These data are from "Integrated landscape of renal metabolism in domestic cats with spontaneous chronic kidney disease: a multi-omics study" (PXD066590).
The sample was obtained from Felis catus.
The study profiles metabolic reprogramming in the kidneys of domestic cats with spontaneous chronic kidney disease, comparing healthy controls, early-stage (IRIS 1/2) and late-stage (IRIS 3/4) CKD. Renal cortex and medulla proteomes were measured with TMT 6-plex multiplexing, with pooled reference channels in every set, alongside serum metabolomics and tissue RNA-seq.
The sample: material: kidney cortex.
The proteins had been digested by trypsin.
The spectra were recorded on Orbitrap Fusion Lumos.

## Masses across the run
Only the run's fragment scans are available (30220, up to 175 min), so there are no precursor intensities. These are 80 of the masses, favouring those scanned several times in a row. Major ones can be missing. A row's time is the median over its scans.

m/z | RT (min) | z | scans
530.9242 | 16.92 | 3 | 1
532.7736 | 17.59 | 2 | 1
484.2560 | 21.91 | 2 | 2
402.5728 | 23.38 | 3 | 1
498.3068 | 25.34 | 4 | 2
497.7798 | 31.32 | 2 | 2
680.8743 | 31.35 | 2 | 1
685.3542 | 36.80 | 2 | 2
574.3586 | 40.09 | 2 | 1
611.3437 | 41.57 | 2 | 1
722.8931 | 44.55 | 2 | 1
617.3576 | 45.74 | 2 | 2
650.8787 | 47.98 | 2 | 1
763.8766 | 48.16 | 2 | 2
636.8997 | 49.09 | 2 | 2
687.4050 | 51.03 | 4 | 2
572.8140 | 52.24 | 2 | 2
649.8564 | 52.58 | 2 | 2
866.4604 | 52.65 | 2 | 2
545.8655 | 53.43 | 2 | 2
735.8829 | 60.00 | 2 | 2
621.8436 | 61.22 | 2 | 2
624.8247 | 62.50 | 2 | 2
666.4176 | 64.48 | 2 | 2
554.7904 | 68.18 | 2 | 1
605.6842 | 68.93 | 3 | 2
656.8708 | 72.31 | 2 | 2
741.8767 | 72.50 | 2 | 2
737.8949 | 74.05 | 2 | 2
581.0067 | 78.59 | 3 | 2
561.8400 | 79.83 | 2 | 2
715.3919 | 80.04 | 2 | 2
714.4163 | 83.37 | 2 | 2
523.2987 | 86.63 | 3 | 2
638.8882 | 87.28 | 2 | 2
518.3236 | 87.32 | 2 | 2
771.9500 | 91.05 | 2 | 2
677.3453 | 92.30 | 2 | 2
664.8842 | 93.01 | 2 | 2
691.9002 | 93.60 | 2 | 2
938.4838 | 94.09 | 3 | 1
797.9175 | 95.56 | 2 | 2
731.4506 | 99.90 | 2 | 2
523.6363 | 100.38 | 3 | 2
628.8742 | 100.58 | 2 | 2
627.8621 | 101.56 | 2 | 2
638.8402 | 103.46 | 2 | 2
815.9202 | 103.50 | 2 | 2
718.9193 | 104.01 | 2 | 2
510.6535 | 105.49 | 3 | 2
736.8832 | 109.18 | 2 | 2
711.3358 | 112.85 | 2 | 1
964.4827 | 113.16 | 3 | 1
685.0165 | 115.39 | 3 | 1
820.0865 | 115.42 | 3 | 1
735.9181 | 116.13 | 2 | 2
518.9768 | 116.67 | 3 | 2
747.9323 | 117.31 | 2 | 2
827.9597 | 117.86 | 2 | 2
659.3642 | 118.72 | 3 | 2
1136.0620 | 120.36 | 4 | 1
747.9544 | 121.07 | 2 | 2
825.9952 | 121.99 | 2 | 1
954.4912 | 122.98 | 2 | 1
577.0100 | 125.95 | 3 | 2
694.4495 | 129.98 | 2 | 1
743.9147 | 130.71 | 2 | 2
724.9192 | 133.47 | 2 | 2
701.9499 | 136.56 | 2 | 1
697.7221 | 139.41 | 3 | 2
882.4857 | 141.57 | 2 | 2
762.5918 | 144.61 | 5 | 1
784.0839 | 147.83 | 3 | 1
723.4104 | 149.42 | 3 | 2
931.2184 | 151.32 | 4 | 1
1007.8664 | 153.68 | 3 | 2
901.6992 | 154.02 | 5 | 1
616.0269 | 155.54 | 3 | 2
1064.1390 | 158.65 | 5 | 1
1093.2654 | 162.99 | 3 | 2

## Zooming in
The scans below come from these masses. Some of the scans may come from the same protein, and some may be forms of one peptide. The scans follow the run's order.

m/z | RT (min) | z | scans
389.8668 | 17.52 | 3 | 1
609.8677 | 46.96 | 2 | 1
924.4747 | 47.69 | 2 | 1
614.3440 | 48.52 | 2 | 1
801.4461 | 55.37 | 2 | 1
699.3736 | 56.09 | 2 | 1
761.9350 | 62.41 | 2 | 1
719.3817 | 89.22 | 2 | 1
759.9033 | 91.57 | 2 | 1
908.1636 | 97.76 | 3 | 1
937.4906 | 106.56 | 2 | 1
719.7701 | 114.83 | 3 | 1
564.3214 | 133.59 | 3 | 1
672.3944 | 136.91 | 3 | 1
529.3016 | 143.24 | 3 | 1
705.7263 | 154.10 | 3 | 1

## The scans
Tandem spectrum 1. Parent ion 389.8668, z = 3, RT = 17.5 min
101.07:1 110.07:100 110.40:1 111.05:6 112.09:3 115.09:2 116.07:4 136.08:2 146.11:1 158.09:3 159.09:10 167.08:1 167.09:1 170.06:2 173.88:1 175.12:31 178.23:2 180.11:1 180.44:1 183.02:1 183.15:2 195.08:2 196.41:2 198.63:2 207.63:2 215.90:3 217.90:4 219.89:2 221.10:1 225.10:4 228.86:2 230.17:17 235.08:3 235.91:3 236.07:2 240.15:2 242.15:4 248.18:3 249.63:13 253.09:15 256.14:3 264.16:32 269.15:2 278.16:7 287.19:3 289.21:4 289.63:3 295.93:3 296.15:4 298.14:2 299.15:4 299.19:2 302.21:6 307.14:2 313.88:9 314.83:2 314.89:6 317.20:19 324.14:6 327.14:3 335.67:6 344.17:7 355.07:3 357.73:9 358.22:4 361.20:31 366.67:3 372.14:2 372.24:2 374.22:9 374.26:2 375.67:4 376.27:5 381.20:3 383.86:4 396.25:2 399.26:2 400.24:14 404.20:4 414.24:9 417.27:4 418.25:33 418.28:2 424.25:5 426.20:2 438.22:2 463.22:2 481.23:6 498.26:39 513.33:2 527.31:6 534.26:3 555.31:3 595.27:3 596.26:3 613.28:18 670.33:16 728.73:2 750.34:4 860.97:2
Assigned peaks: y(1) 175.12; y(2) 361.20; y(3) 498.26; y(3)++ 249.63; y(4) 613.28; y(4)++ 307.14; y(5) 750.34; y(5)++ 375.67; y(6)++ 426.20; b(1) 317.20; b(2) 418.25; b(3) 555.31; b(3)++ 278.16; b(4) 670.33; b(4)++ 335.67; b(5)++ 404.20; y(1)-NH3 158.09; y(2)-NH3 344.17; y(3)-NH3 481.23; y(4)-H2O 595.27; y(4)-NH3 596.26; y(4)-H2O++ 298.14; y(5)-H2O++ 366.67; b(2)-H2O 400.24; b(3)-H2O++ 269.15; a(1) 289.21; a(3) 527.31; precursor-H2O+++ 383.86; int. HD-CO 225.10; int. HD 253.09; int. HW-CO 296.15; int. HW 324.14; imm. H 110.07; imm. R-NH3 112.09; imm. W 159.09; cleaved tag 230.17
Best match: (+229.16)-STHDHWR
ID confidence: 0.99
Could also be: nothing close

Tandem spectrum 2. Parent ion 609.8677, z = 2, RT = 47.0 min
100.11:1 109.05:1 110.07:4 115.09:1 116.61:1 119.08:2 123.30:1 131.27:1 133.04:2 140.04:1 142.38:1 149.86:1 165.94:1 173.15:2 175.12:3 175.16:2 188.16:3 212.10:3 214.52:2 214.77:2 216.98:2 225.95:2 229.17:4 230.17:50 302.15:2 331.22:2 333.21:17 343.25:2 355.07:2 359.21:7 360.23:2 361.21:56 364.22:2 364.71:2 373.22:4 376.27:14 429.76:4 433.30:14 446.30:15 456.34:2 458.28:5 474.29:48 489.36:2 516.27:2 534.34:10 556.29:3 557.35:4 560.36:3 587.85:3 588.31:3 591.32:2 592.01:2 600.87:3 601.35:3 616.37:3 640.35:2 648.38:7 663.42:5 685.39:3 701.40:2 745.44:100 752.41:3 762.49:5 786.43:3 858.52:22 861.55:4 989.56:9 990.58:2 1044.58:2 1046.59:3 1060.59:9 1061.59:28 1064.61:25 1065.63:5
Assigned peaks: y(1) 376.27; y(2) 433.30; y(3) 534.34; y(4) 648.38; y(5) 745.44; y(5)++ 373.22; y(6) 858.52; y(6)++ 429.76; b(1) 361.21; b(2) 474.29; b(4) 685.39; b(5) 786.43; y(5)-H2O++ 364.22; y(5)-NH3++ 364.71; a(1) 333.21; a(2) 446.30; precursor-H2O++ 600.87; precursor-NH3++ 601.35; int. PN 212.10; cleaved tag 230.17
Best match: (+229.16)-MLPNTGK(+229.16)
ID confidence: 0.99
Could also be: nothing close

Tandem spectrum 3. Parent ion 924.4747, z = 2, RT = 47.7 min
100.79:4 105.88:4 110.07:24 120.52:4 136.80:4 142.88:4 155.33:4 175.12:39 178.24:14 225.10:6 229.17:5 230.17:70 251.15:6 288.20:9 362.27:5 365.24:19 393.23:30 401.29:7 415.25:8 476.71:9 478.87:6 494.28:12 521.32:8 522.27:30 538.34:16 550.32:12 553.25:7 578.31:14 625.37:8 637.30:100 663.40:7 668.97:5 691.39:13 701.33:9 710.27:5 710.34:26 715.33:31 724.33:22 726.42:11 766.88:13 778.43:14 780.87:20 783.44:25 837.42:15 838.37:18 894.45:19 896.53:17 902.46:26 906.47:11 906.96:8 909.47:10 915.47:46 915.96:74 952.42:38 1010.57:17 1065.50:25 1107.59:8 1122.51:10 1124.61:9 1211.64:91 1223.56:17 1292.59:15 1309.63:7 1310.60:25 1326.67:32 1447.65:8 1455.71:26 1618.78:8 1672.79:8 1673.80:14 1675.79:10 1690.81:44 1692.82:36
Assigned peaks: y(1) 175.12; y(2) 288.20; y(3) 401.29; y(4) 538.34; y(5) 625.37; y(6) 726.42; y(7) 783.44; y(8) 896.53; y(9) 1010.57; y(10) 1124.61; y(11) 1211.64; y(12) 1326.67; y(13) 1455.71; b(1) 393.23; b(2) 522.27; b(3) 637.30; b(4) 724.33; b(5) 838.37; b(6) 952.42; b(7) 1065.50; b(8) 1122.51; b(9) 1223.56; b(10) 1310.60; b(11) 1447.65; b(12)++ 780.87; b(13)++ 837.42; y(4)-NH3 521.32; y(10)-NH3 1107.59; y(12)-NH3 1309.63; b(10)-H2O 1292.59; b(11)-H2O++ 715.33; a(1) 365.24; a(2) 494.28; precursor-H2O++ 915.47; precursor-NH3++ 915.96; int. SH 225.10; int. HL 251.15; imm. H 110.07; cleaved tag 230.17
Best match: (+229.16)-YEDSNNLGTSHLLR
ID confidence: 0.99
Could also be: nothing close

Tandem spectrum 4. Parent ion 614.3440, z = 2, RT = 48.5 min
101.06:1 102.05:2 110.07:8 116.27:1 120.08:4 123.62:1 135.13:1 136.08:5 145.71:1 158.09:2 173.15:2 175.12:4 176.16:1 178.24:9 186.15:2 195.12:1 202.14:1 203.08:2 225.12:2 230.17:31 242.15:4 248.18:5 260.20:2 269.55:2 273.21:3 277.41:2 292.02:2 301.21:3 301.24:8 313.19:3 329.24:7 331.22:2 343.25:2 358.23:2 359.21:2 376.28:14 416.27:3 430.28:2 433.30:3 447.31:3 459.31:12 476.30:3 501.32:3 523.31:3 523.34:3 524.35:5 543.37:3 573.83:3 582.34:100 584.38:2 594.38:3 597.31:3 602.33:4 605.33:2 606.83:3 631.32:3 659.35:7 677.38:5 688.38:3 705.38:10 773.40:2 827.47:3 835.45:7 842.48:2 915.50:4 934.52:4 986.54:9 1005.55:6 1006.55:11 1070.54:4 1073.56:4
Assigned peaks: no ion series assigned
Best match: unknown

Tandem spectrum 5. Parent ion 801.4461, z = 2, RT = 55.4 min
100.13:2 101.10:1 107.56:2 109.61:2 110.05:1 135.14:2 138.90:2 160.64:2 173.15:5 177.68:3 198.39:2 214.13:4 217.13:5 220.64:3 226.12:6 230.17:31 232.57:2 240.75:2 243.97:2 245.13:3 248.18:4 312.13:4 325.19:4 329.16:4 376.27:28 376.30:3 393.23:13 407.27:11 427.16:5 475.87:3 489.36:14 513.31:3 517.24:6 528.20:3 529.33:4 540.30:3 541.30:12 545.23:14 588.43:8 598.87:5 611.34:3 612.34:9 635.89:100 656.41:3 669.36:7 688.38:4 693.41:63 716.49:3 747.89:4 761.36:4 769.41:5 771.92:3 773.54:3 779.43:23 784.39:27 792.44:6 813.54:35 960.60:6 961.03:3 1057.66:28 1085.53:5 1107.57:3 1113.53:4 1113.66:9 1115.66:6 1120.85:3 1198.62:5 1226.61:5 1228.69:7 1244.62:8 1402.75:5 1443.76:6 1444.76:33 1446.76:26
Assigned peaks: y(1) 376.27; y(2) 489.36; y(3) 588.43; y(4) 716.49; y(5) 813.54; y(6) 960.60; y(7) 1057.66; y(7)++ 529.33; y(9)++ 635.89; y(10)++ 693.41; b(5) 545.23; b(10) 1113.53; b(11) 1226.61; y(8)-NH3++ 598.87; b(5)-NH3 528.20; a(5) 517.24; a(10) 1085.53; a(11) 1198.62; precursor-H2O++ 792.44; int. GR 214.13; int. PF-CO 217.13; int. PQ 226.12; int. PF 245.13; int. PQV 325.19; int. DGR 329.16; cleaved tag 230.17
Best match: TDDGRPFPQVIK(+229.16)
ID confidence: 0.99
Could also be: nothing close

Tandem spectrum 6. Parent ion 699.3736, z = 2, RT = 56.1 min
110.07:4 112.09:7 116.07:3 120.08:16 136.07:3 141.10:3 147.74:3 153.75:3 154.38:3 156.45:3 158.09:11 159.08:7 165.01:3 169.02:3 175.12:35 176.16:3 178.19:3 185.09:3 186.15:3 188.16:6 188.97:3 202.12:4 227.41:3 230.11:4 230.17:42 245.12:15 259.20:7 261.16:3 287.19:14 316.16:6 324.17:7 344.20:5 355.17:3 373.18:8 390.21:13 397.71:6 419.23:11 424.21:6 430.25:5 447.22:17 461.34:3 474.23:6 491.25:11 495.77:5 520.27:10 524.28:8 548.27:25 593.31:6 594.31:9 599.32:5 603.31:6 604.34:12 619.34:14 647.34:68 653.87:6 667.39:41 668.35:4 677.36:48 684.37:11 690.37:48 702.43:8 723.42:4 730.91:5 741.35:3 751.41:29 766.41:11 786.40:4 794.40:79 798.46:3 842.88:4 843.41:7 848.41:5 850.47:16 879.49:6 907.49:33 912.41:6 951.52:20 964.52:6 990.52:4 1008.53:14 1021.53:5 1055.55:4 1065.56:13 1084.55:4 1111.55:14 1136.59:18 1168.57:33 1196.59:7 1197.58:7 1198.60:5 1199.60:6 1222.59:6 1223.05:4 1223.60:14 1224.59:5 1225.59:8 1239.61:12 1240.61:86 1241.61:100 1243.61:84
Assigned peaks: y(1) 175.12; y(4) 390.21; y(5) 491.25; y(6) 604.34; y(7) 751.41; y(8) 850.47; y(9) 951.52; y(10) 1111.55; b(1) 287.19; b(2) 447.22; b(3) 548.27; b(4) 647.34; b(5) 794.40; b(6) 907.49; b(7) 1008.53; b(8) 1065.56; b(9) 1136.59; y(1)-NH3 158.09; y(2)-NH3 245.12; y(3)-NH3 316.16; y(4)-NH3 373.18; y(5)-NH3 474.23; b(7)-H2O 990.52; a(1) 259.20; a(2) 419.23; a(3) 520.27; a(4) 619.34; a(5) 766.41; a(6) 879.49; precursor-H2O++ 690.37; int. TG 159.08; int. TGA 230.11; int. FI 261.16; imm. R-NH3 112.09; imm. F 120.08; cleaved tag 230.17
Best match: (+229.16)-GC(+57.02)TVFITGASR
ID confidence: 0.99
Could also be: nothing close

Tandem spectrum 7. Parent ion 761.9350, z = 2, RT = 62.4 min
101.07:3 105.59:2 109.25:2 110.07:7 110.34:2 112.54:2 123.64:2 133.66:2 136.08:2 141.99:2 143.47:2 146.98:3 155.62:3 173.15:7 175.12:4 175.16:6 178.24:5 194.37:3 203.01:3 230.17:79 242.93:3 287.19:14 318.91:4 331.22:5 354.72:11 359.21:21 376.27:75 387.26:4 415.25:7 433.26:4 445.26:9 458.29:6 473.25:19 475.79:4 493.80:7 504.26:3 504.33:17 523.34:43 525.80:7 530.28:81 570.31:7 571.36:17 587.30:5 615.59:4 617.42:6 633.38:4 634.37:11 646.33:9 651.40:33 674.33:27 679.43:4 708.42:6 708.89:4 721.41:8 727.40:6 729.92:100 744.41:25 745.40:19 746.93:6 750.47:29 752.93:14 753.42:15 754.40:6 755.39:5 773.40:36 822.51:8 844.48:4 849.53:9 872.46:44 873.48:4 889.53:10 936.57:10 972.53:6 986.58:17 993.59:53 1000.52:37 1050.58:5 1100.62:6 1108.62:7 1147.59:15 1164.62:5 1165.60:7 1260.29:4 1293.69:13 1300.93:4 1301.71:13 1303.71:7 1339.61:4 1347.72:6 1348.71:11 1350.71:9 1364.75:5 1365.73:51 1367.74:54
Assigned peaks: y(1) 376.27; y(2) 523.34; y(3) 651.40; y(4) 750.47; y(5) 849.53; y(6) 936.57; y(7) 993.59; y(8) 1108.62; b(1) 287.19; b(2) 415.25; b(3) 530.28; b(4) 587.30; b(5) 674.33; b(6) 773.40; b(7) 872.46; b(8) 1000.52; b(9) 1147.59; y(3)-NH3 634.37; b(6)-H2O 755.39; a(2) 387.26; a(5) 646.33; a(6) 745.40; a(8) 972.53; precursor-H2O++ 752.93; precursor-NH3++ 753.42; imm. Q 101.07; cleaved tag 230.17
Best match: (+229.16)-GQDGSVVQFK(+229.16)
ID confidence: 0.99
Could also be: nothing close

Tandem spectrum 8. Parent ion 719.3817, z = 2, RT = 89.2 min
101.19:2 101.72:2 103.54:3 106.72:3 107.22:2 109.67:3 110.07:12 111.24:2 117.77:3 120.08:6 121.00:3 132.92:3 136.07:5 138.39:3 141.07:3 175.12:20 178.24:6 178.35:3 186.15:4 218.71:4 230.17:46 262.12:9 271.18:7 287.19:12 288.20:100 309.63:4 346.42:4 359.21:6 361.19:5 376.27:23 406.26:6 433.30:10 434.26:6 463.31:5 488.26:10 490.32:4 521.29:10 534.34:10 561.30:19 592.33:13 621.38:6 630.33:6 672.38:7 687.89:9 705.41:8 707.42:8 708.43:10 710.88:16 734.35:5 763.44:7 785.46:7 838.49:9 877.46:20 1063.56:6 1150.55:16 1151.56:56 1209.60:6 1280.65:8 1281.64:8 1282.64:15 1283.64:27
Assigned peaks: y(1) 175.12; y(2) 288.20; y(5) 561.30; y(11) 1151.56; b(1) 287.19; b(2) 434.26; b(3) 521.29; b(4) 592.33; b(5) 705.41; b(7) 877.46; b(10) 1150.55; y(2)-NH3 271.18; a(2) 406.26; imm. F 120.08; cleaved tag 230.17
Best match: (+229.16)-GFSALGDASDIR
ID confidence: 0.99
Could also be: nothing close

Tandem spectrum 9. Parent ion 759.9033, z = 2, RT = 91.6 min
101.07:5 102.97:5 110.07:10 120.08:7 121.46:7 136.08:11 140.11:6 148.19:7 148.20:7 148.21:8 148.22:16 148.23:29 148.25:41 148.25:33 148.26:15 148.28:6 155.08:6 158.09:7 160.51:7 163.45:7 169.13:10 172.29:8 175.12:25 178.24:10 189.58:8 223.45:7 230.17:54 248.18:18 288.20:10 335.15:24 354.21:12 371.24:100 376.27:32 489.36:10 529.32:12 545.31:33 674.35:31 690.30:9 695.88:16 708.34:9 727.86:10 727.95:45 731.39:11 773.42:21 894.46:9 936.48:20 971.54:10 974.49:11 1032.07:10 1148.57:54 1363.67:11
Assigned peaks: y(1) 175.12; y(3) 371.24; y(8) 974.49; b(3) 545.31; b(4) 674.35; b(5) 773.42; b(6) 936.48; b(8) 1148.57; y(1)-NH3 158.09; y(3)-NH3 354.21; imm. Y 136.08; cleaved tag 230.17
Best match: (+229.16)-SLDEVYPDPVR
ID confidence: 0.99
Could also be: nothing close

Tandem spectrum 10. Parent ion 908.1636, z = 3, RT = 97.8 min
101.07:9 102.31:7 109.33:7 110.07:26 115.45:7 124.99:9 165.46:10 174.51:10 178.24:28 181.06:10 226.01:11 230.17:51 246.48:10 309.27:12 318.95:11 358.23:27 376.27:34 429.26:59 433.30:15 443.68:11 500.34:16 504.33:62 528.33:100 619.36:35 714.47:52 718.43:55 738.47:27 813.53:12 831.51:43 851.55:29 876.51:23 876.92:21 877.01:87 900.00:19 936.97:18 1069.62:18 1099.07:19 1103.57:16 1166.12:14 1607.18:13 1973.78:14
Assigned peaks: y(1) 376.27; y(2) 504.33; y(3) 619.36; y(4) 718.43; y(5) 831.51; y(7) 1069.62; b(1) 358.23; b(2) 429.26; b(3) 528.33; b(5) 738.47; b(6) 851.55; a(3) 500.34; imm. Q 101.07; imm. H 110.07; cleaved tag 230.17
Best match: (+229.16)-QAVPLIGSQANTEDTHLVDQK(+229.16)
ID confidence: 0.99
Could also be: nothing close

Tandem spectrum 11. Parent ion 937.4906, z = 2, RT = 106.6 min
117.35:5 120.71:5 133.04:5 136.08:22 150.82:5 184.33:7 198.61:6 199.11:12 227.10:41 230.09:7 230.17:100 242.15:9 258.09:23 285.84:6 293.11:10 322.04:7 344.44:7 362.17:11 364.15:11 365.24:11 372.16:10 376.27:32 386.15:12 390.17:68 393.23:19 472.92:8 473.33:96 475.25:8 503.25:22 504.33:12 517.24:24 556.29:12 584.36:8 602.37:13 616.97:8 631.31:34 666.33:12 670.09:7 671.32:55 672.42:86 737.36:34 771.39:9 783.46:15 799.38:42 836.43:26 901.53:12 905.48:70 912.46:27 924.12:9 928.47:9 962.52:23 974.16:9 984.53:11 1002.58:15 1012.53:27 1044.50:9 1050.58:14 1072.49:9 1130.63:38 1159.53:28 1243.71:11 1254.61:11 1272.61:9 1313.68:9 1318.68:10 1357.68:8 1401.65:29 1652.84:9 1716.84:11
Assigned peaks: y(1) 376.27; y(2) 473.33; y(3) 602.37; y(6) 962.52; y(9) 1318.68; b(1) 393.23; b(2) 556.29; b(3) 671.32; b(4) 799.38; b(5) 912.46; b(6) 1072.49; b(7) 1159.53; b(8) 1272.61; b(9) 1401.65; y(3)-H2O 584.36; b(8)-H2O 1254.61; a(1) 365.24; a(4) 771.39; a(6) 1044.50; imm. C(cam) 133.04; imm. Y 136.08; cleaved tag 230.17
Best match: (+229.16)-YYDQIC(+57.02)SIEPK(+229.16)
ID confidence: 0.99
Could also be: nothing close

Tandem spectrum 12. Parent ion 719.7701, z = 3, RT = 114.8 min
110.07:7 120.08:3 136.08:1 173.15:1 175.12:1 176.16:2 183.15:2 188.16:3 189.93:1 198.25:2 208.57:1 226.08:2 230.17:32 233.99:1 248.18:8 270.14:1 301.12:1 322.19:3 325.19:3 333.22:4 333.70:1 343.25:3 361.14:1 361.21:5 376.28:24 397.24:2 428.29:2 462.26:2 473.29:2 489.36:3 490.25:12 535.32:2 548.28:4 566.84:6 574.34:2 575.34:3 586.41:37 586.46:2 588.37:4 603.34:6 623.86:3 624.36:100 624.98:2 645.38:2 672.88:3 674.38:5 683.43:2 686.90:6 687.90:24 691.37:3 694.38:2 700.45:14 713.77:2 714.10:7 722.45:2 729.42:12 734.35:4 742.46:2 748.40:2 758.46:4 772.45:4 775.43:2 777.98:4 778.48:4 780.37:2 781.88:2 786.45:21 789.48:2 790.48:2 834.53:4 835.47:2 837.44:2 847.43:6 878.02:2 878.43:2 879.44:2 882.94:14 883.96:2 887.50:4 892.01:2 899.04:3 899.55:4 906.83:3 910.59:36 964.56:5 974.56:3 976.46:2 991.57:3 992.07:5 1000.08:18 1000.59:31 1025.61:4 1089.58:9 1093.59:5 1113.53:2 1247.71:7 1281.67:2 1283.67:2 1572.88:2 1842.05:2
Assigned peaks: y(1) 376.28; y(2) 489.36; y(3) 586.41; y(4) 700.45; y(6) 910.59; y(7) 1025.61; y(9)++ 742.46; y(10)++ 777.98; y(11)++ 834.53; y(12)++ 899.04; b(1) 361.21; b(2) 490.25; b(3) 603.34; b(4) 674.38; b(5) 775.43; b(6)++ 566.84; b(7) 1247.71; b(7)++ 624.36; b(8)++ 672.88; b(9)++ 729.42; b(10)++ 786.45; y(4)-NH3 683.43; a(1) 333.22; a(2) 462.26; a(3) 575.34; precursor-H2O+++ 713.77; precursor-NH3+++ 714.10; int. PLN 325.19; int. K(+229.16)D 473.29; int. PLNPI 535.32; int. TK(+229.16)D 574.34; int. ATK(+229.16)D 645.38; cleaved tag 230.17; y(10)++ M+1 778.48; y(12)++ M+1 899.55
Best match: (+229.16)-MEIATK(+229.16)DPLNPIK(+229.16)
ID confidence: 0.99
Could also be: nothing close

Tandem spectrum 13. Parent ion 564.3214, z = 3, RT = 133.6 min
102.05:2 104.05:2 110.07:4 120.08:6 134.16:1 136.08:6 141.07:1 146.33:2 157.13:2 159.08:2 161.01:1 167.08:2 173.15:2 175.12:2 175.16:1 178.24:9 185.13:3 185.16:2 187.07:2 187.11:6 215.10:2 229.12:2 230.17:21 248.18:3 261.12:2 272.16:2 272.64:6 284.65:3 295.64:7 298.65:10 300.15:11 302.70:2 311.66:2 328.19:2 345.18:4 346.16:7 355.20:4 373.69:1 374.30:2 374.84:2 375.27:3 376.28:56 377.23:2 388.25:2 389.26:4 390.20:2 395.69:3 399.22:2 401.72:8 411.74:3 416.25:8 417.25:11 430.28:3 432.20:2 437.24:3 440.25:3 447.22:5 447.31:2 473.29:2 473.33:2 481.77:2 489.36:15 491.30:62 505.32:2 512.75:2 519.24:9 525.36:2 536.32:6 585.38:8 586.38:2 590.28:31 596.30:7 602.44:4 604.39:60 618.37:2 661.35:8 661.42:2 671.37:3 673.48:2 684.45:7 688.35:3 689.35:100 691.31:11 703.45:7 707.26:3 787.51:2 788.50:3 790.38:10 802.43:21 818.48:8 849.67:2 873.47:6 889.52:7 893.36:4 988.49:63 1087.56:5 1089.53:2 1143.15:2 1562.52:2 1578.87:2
Assigned peaks: y(1) 376.28; y(2) 491.30; y(3) 604.39; y(3)++ 302.70; y(4) 703.45; y(5) 818.48; y(6) 889.52; b(1) 390.20; b(2) 519.24; b(3) 590.28; b(4) 689.35; b(5) 802.43; b(6) 873.47; b(7) 988.49; b(8) 1087.56; y(2)-H2O 473.29; y(3)-H2O 586.38; a(4) 661.35; int. IA-CO 157.13; int. AD-CO 159.08; int. IA 185.13; int. AD 187.07; int. DV-CO 187.11; int. DV 215.10; int. LD 229.12; int. EAV 300.15; int. DVL 328.19; int. VIAD 399.22; imm. E 102.05; cleaved tag 230.17
Best match: (+229.16)-C(+57.02)EAVIADVLDK(+229.16)
ID confidence: 0.99
Could also be: nothing close

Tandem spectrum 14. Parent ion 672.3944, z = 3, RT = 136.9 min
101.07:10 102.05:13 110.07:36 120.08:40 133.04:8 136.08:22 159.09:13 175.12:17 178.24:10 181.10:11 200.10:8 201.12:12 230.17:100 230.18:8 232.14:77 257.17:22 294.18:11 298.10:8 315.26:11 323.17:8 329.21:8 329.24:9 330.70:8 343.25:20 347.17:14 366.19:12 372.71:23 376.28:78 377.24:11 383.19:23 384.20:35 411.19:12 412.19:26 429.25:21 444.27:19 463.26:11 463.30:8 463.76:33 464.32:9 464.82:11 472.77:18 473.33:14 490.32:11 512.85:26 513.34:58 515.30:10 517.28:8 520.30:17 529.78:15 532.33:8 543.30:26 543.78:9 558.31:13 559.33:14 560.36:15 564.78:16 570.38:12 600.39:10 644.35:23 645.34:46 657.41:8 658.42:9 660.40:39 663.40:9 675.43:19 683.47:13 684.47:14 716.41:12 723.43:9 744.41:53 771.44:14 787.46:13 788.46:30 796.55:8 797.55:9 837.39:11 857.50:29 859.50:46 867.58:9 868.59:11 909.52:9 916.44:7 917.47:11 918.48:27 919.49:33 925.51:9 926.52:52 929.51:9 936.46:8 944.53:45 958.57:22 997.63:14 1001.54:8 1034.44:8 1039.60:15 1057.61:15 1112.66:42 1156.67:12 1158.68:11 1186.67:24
Assigned peaks: y(1) 175.12; y(8) 944.53; y(8)++ 472.77; y(9) 1057.61; y(10) 1156.67; b(6) 744.41; b(7) 857.50; y(8)-H2O 926.52; y(8)-H2O++ 463.76; y(9)-H2O 1039.60; y(9)-H2O++ 520.30; a(6) 716.41; imm. Q 101.07; imm. E 102.05; cleaved tag 230.17
Best match: (+229.16)-TGAIGDLVIVGERQLSR picked at isotope +2
ID confidence: 0.40
Could also be: nothing close

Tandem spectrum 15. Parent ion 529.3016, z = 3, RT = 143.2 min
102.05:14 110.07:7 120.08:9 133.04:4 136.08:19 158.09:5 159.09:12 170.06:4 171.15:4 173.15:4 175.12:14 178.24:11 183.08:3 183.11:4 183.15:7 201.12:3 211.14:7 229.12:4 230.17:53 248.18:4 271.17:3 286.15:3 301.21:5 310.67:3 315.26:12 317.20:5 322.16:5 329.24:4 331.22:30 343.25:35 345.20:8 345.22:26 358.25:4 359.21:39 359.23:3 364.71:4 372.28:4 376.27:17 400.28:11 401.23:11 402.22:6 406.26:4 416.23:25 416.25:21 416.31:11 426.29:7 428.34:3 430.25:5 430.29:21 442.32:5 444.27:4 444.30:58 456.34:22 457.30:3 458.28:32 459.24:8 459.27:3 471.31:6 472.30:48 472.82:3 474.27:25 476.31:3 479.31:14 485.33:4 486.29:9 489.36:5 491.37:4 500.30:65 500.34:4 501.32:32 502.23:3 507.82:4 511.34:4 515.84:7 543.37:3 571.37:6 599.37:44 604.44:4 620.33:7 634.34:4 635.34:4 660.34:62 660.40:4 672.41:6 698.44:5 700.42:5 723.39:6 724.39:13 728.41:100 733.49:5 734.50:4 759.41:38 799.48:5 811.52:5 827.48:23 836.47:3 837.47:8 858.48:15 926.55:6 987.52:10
Assigned peaks: y(1) 175.12; y(3) 345.22; y(4) 474.27; y(5) 660.34; y(6) 759.41; y(7) 858.48; y(8) 987.52; b(3) 401.23; b(4) 500.30; b(5) 599.37; b(6) 728.41; b(7) 827.48; b(8) 926.55; y(1)-NH3 158.09; y(2)-NH3 271.17; y(5)-NH3++ 322.16; a(5) 571.37; a(6) 700.42; a(7) 799.48; imm. E 102.05; imm. W 159.09; cleaved tag 230.17
Best match: (+229.16)-GGGVVEVVWEGLR
ID confidence: 0.99
Could also be: nothing close

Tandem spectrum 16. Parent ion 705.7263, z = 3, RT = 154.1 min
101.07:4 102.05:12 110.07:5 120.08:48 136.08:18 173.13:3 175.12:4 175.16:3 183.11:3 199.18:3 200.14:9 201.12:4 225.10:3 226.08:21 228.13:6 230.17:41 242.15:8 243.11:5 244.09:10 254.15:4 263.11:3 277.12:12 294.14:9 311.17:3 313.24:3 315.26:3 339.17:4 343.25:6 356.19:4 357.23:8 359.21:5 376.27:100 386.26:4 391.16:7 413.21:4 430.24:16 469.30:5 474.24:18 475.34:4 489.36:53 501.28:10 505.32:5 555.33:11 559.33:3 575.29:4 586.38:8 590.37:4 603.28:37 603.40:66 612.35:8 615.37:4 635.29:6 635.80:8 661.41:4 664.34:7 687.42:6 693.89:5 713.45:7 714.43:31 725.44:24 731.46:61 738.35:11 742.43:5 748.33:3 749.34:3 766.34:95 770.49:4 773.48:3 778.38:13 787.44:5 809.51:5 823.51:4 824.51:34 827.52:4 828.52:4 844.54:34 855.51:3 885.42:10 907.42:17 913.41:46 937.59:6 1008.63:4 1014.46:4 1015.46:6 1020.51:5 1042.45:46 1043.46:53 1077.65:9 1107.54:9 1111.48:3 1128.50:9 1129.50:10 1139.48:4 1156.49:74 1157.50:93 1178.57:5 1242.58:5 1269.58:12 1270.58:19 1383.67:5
Assigned peaks: y(1) 175.12; y(4) 430.24; y(5) 501.28; y(6) 664.34; y(7) 778.38; y(8) 907.42; y(9) 1020.51; y(10) 1107.54; y(11) 1178.57; b(1) 343.25; b(3) 555.33; b(4) 612.35; b(5) 725.44; b(6) 824.51; b(7) 937.59; b(8) 1008.63; y(4)-NH3 413.21; b(9)-H2O 1077.65; a(1) 315.26; imm. E 102.05; imm. Y 136.08; cleaved tag 230.17
Best match: (+229.16)-LPN(+0.98)GLVIASLENYAPASR
ID confidence: 0.90
Could also be: nothing close

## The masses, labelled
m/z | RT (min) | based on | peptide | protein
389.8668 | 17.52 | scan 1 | (+229.16)-STHDHWR | PPA1
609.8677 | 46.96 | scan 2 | (+229.16)-MLPNTGK(+229.16) | HSDL2
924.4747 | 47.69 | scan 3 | (+229.16)-YEDSNNLGTSHLLR | UQCRC2
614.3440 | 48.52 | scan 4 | unknown | -
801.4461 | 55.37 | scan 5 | TDDGRPFPQVIK(+229.16) | ALDOA
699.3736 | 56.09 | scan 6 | (+229.16)-GC(+57.02)TVFITGASR | HSDL2
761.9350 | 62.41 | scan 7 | (+229.16)-GQDGSVVQFK(+229.16) | SUMO2
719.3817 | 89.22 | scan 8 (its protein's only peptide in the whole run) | (+229.16)-GFSALGDASDIR | TIMP1 (rests on one peptide)
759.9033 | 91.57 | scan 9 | (+229.16)-SLDEVYPDPVR | AARS2
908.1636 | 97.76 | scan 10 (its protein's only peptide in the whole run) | (+229.16)-QAVPLIGSQANTEDTHLVDQK(+229.16) | CDKN1B (rests on one peptide)
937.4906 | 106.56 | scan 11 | (+229.16)-YYDQIC(+57.02)SIEPK(+229.16) | PDCD6IP
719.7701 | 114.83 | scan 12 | (+229.16)-MEIATK(+229.16)DPLNPIK(+229.16) | PPA1
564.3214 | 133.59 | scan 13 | (+229.16)-C(+57.02)EAVIADVLDK(+229.16) | HSD17B4
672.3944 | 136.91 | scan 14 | (+229.16)-TGAIGDLVIVGERQLSR picked at isotope +2 (only a guess) | AARS2, if the peptide is right
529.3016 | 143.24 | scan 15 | (+229.16)-GGGVVEVVWEGLR | PALM3
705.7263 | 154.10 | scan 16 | (+229.16)-LPN(+0.98)GLVIASLENYAPASR | UQCRC2

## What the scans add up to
- Scans 1 and 12: 2 peptides of inorganic diphosphatase (PPA1, A0ABI7YW96). These scans cover residues 58-70 and 222-228 of its 289 residues.
- Scans 2 and 6: 2 peptides of Hydroxysteroid dehydrogenase-like protein 2 (HSDL2, A0ABI7WY11). These scans cover residues 1-7 and 10-20 of its 418 residues.
- Scans 3 and 16: 2 peptides of Ubiquinol-cytochrome c reductase core protein 2 (UQCRC2, A0ABI7YQ76). These scans cover residues 43-60 and 71-84 of its 453 residues.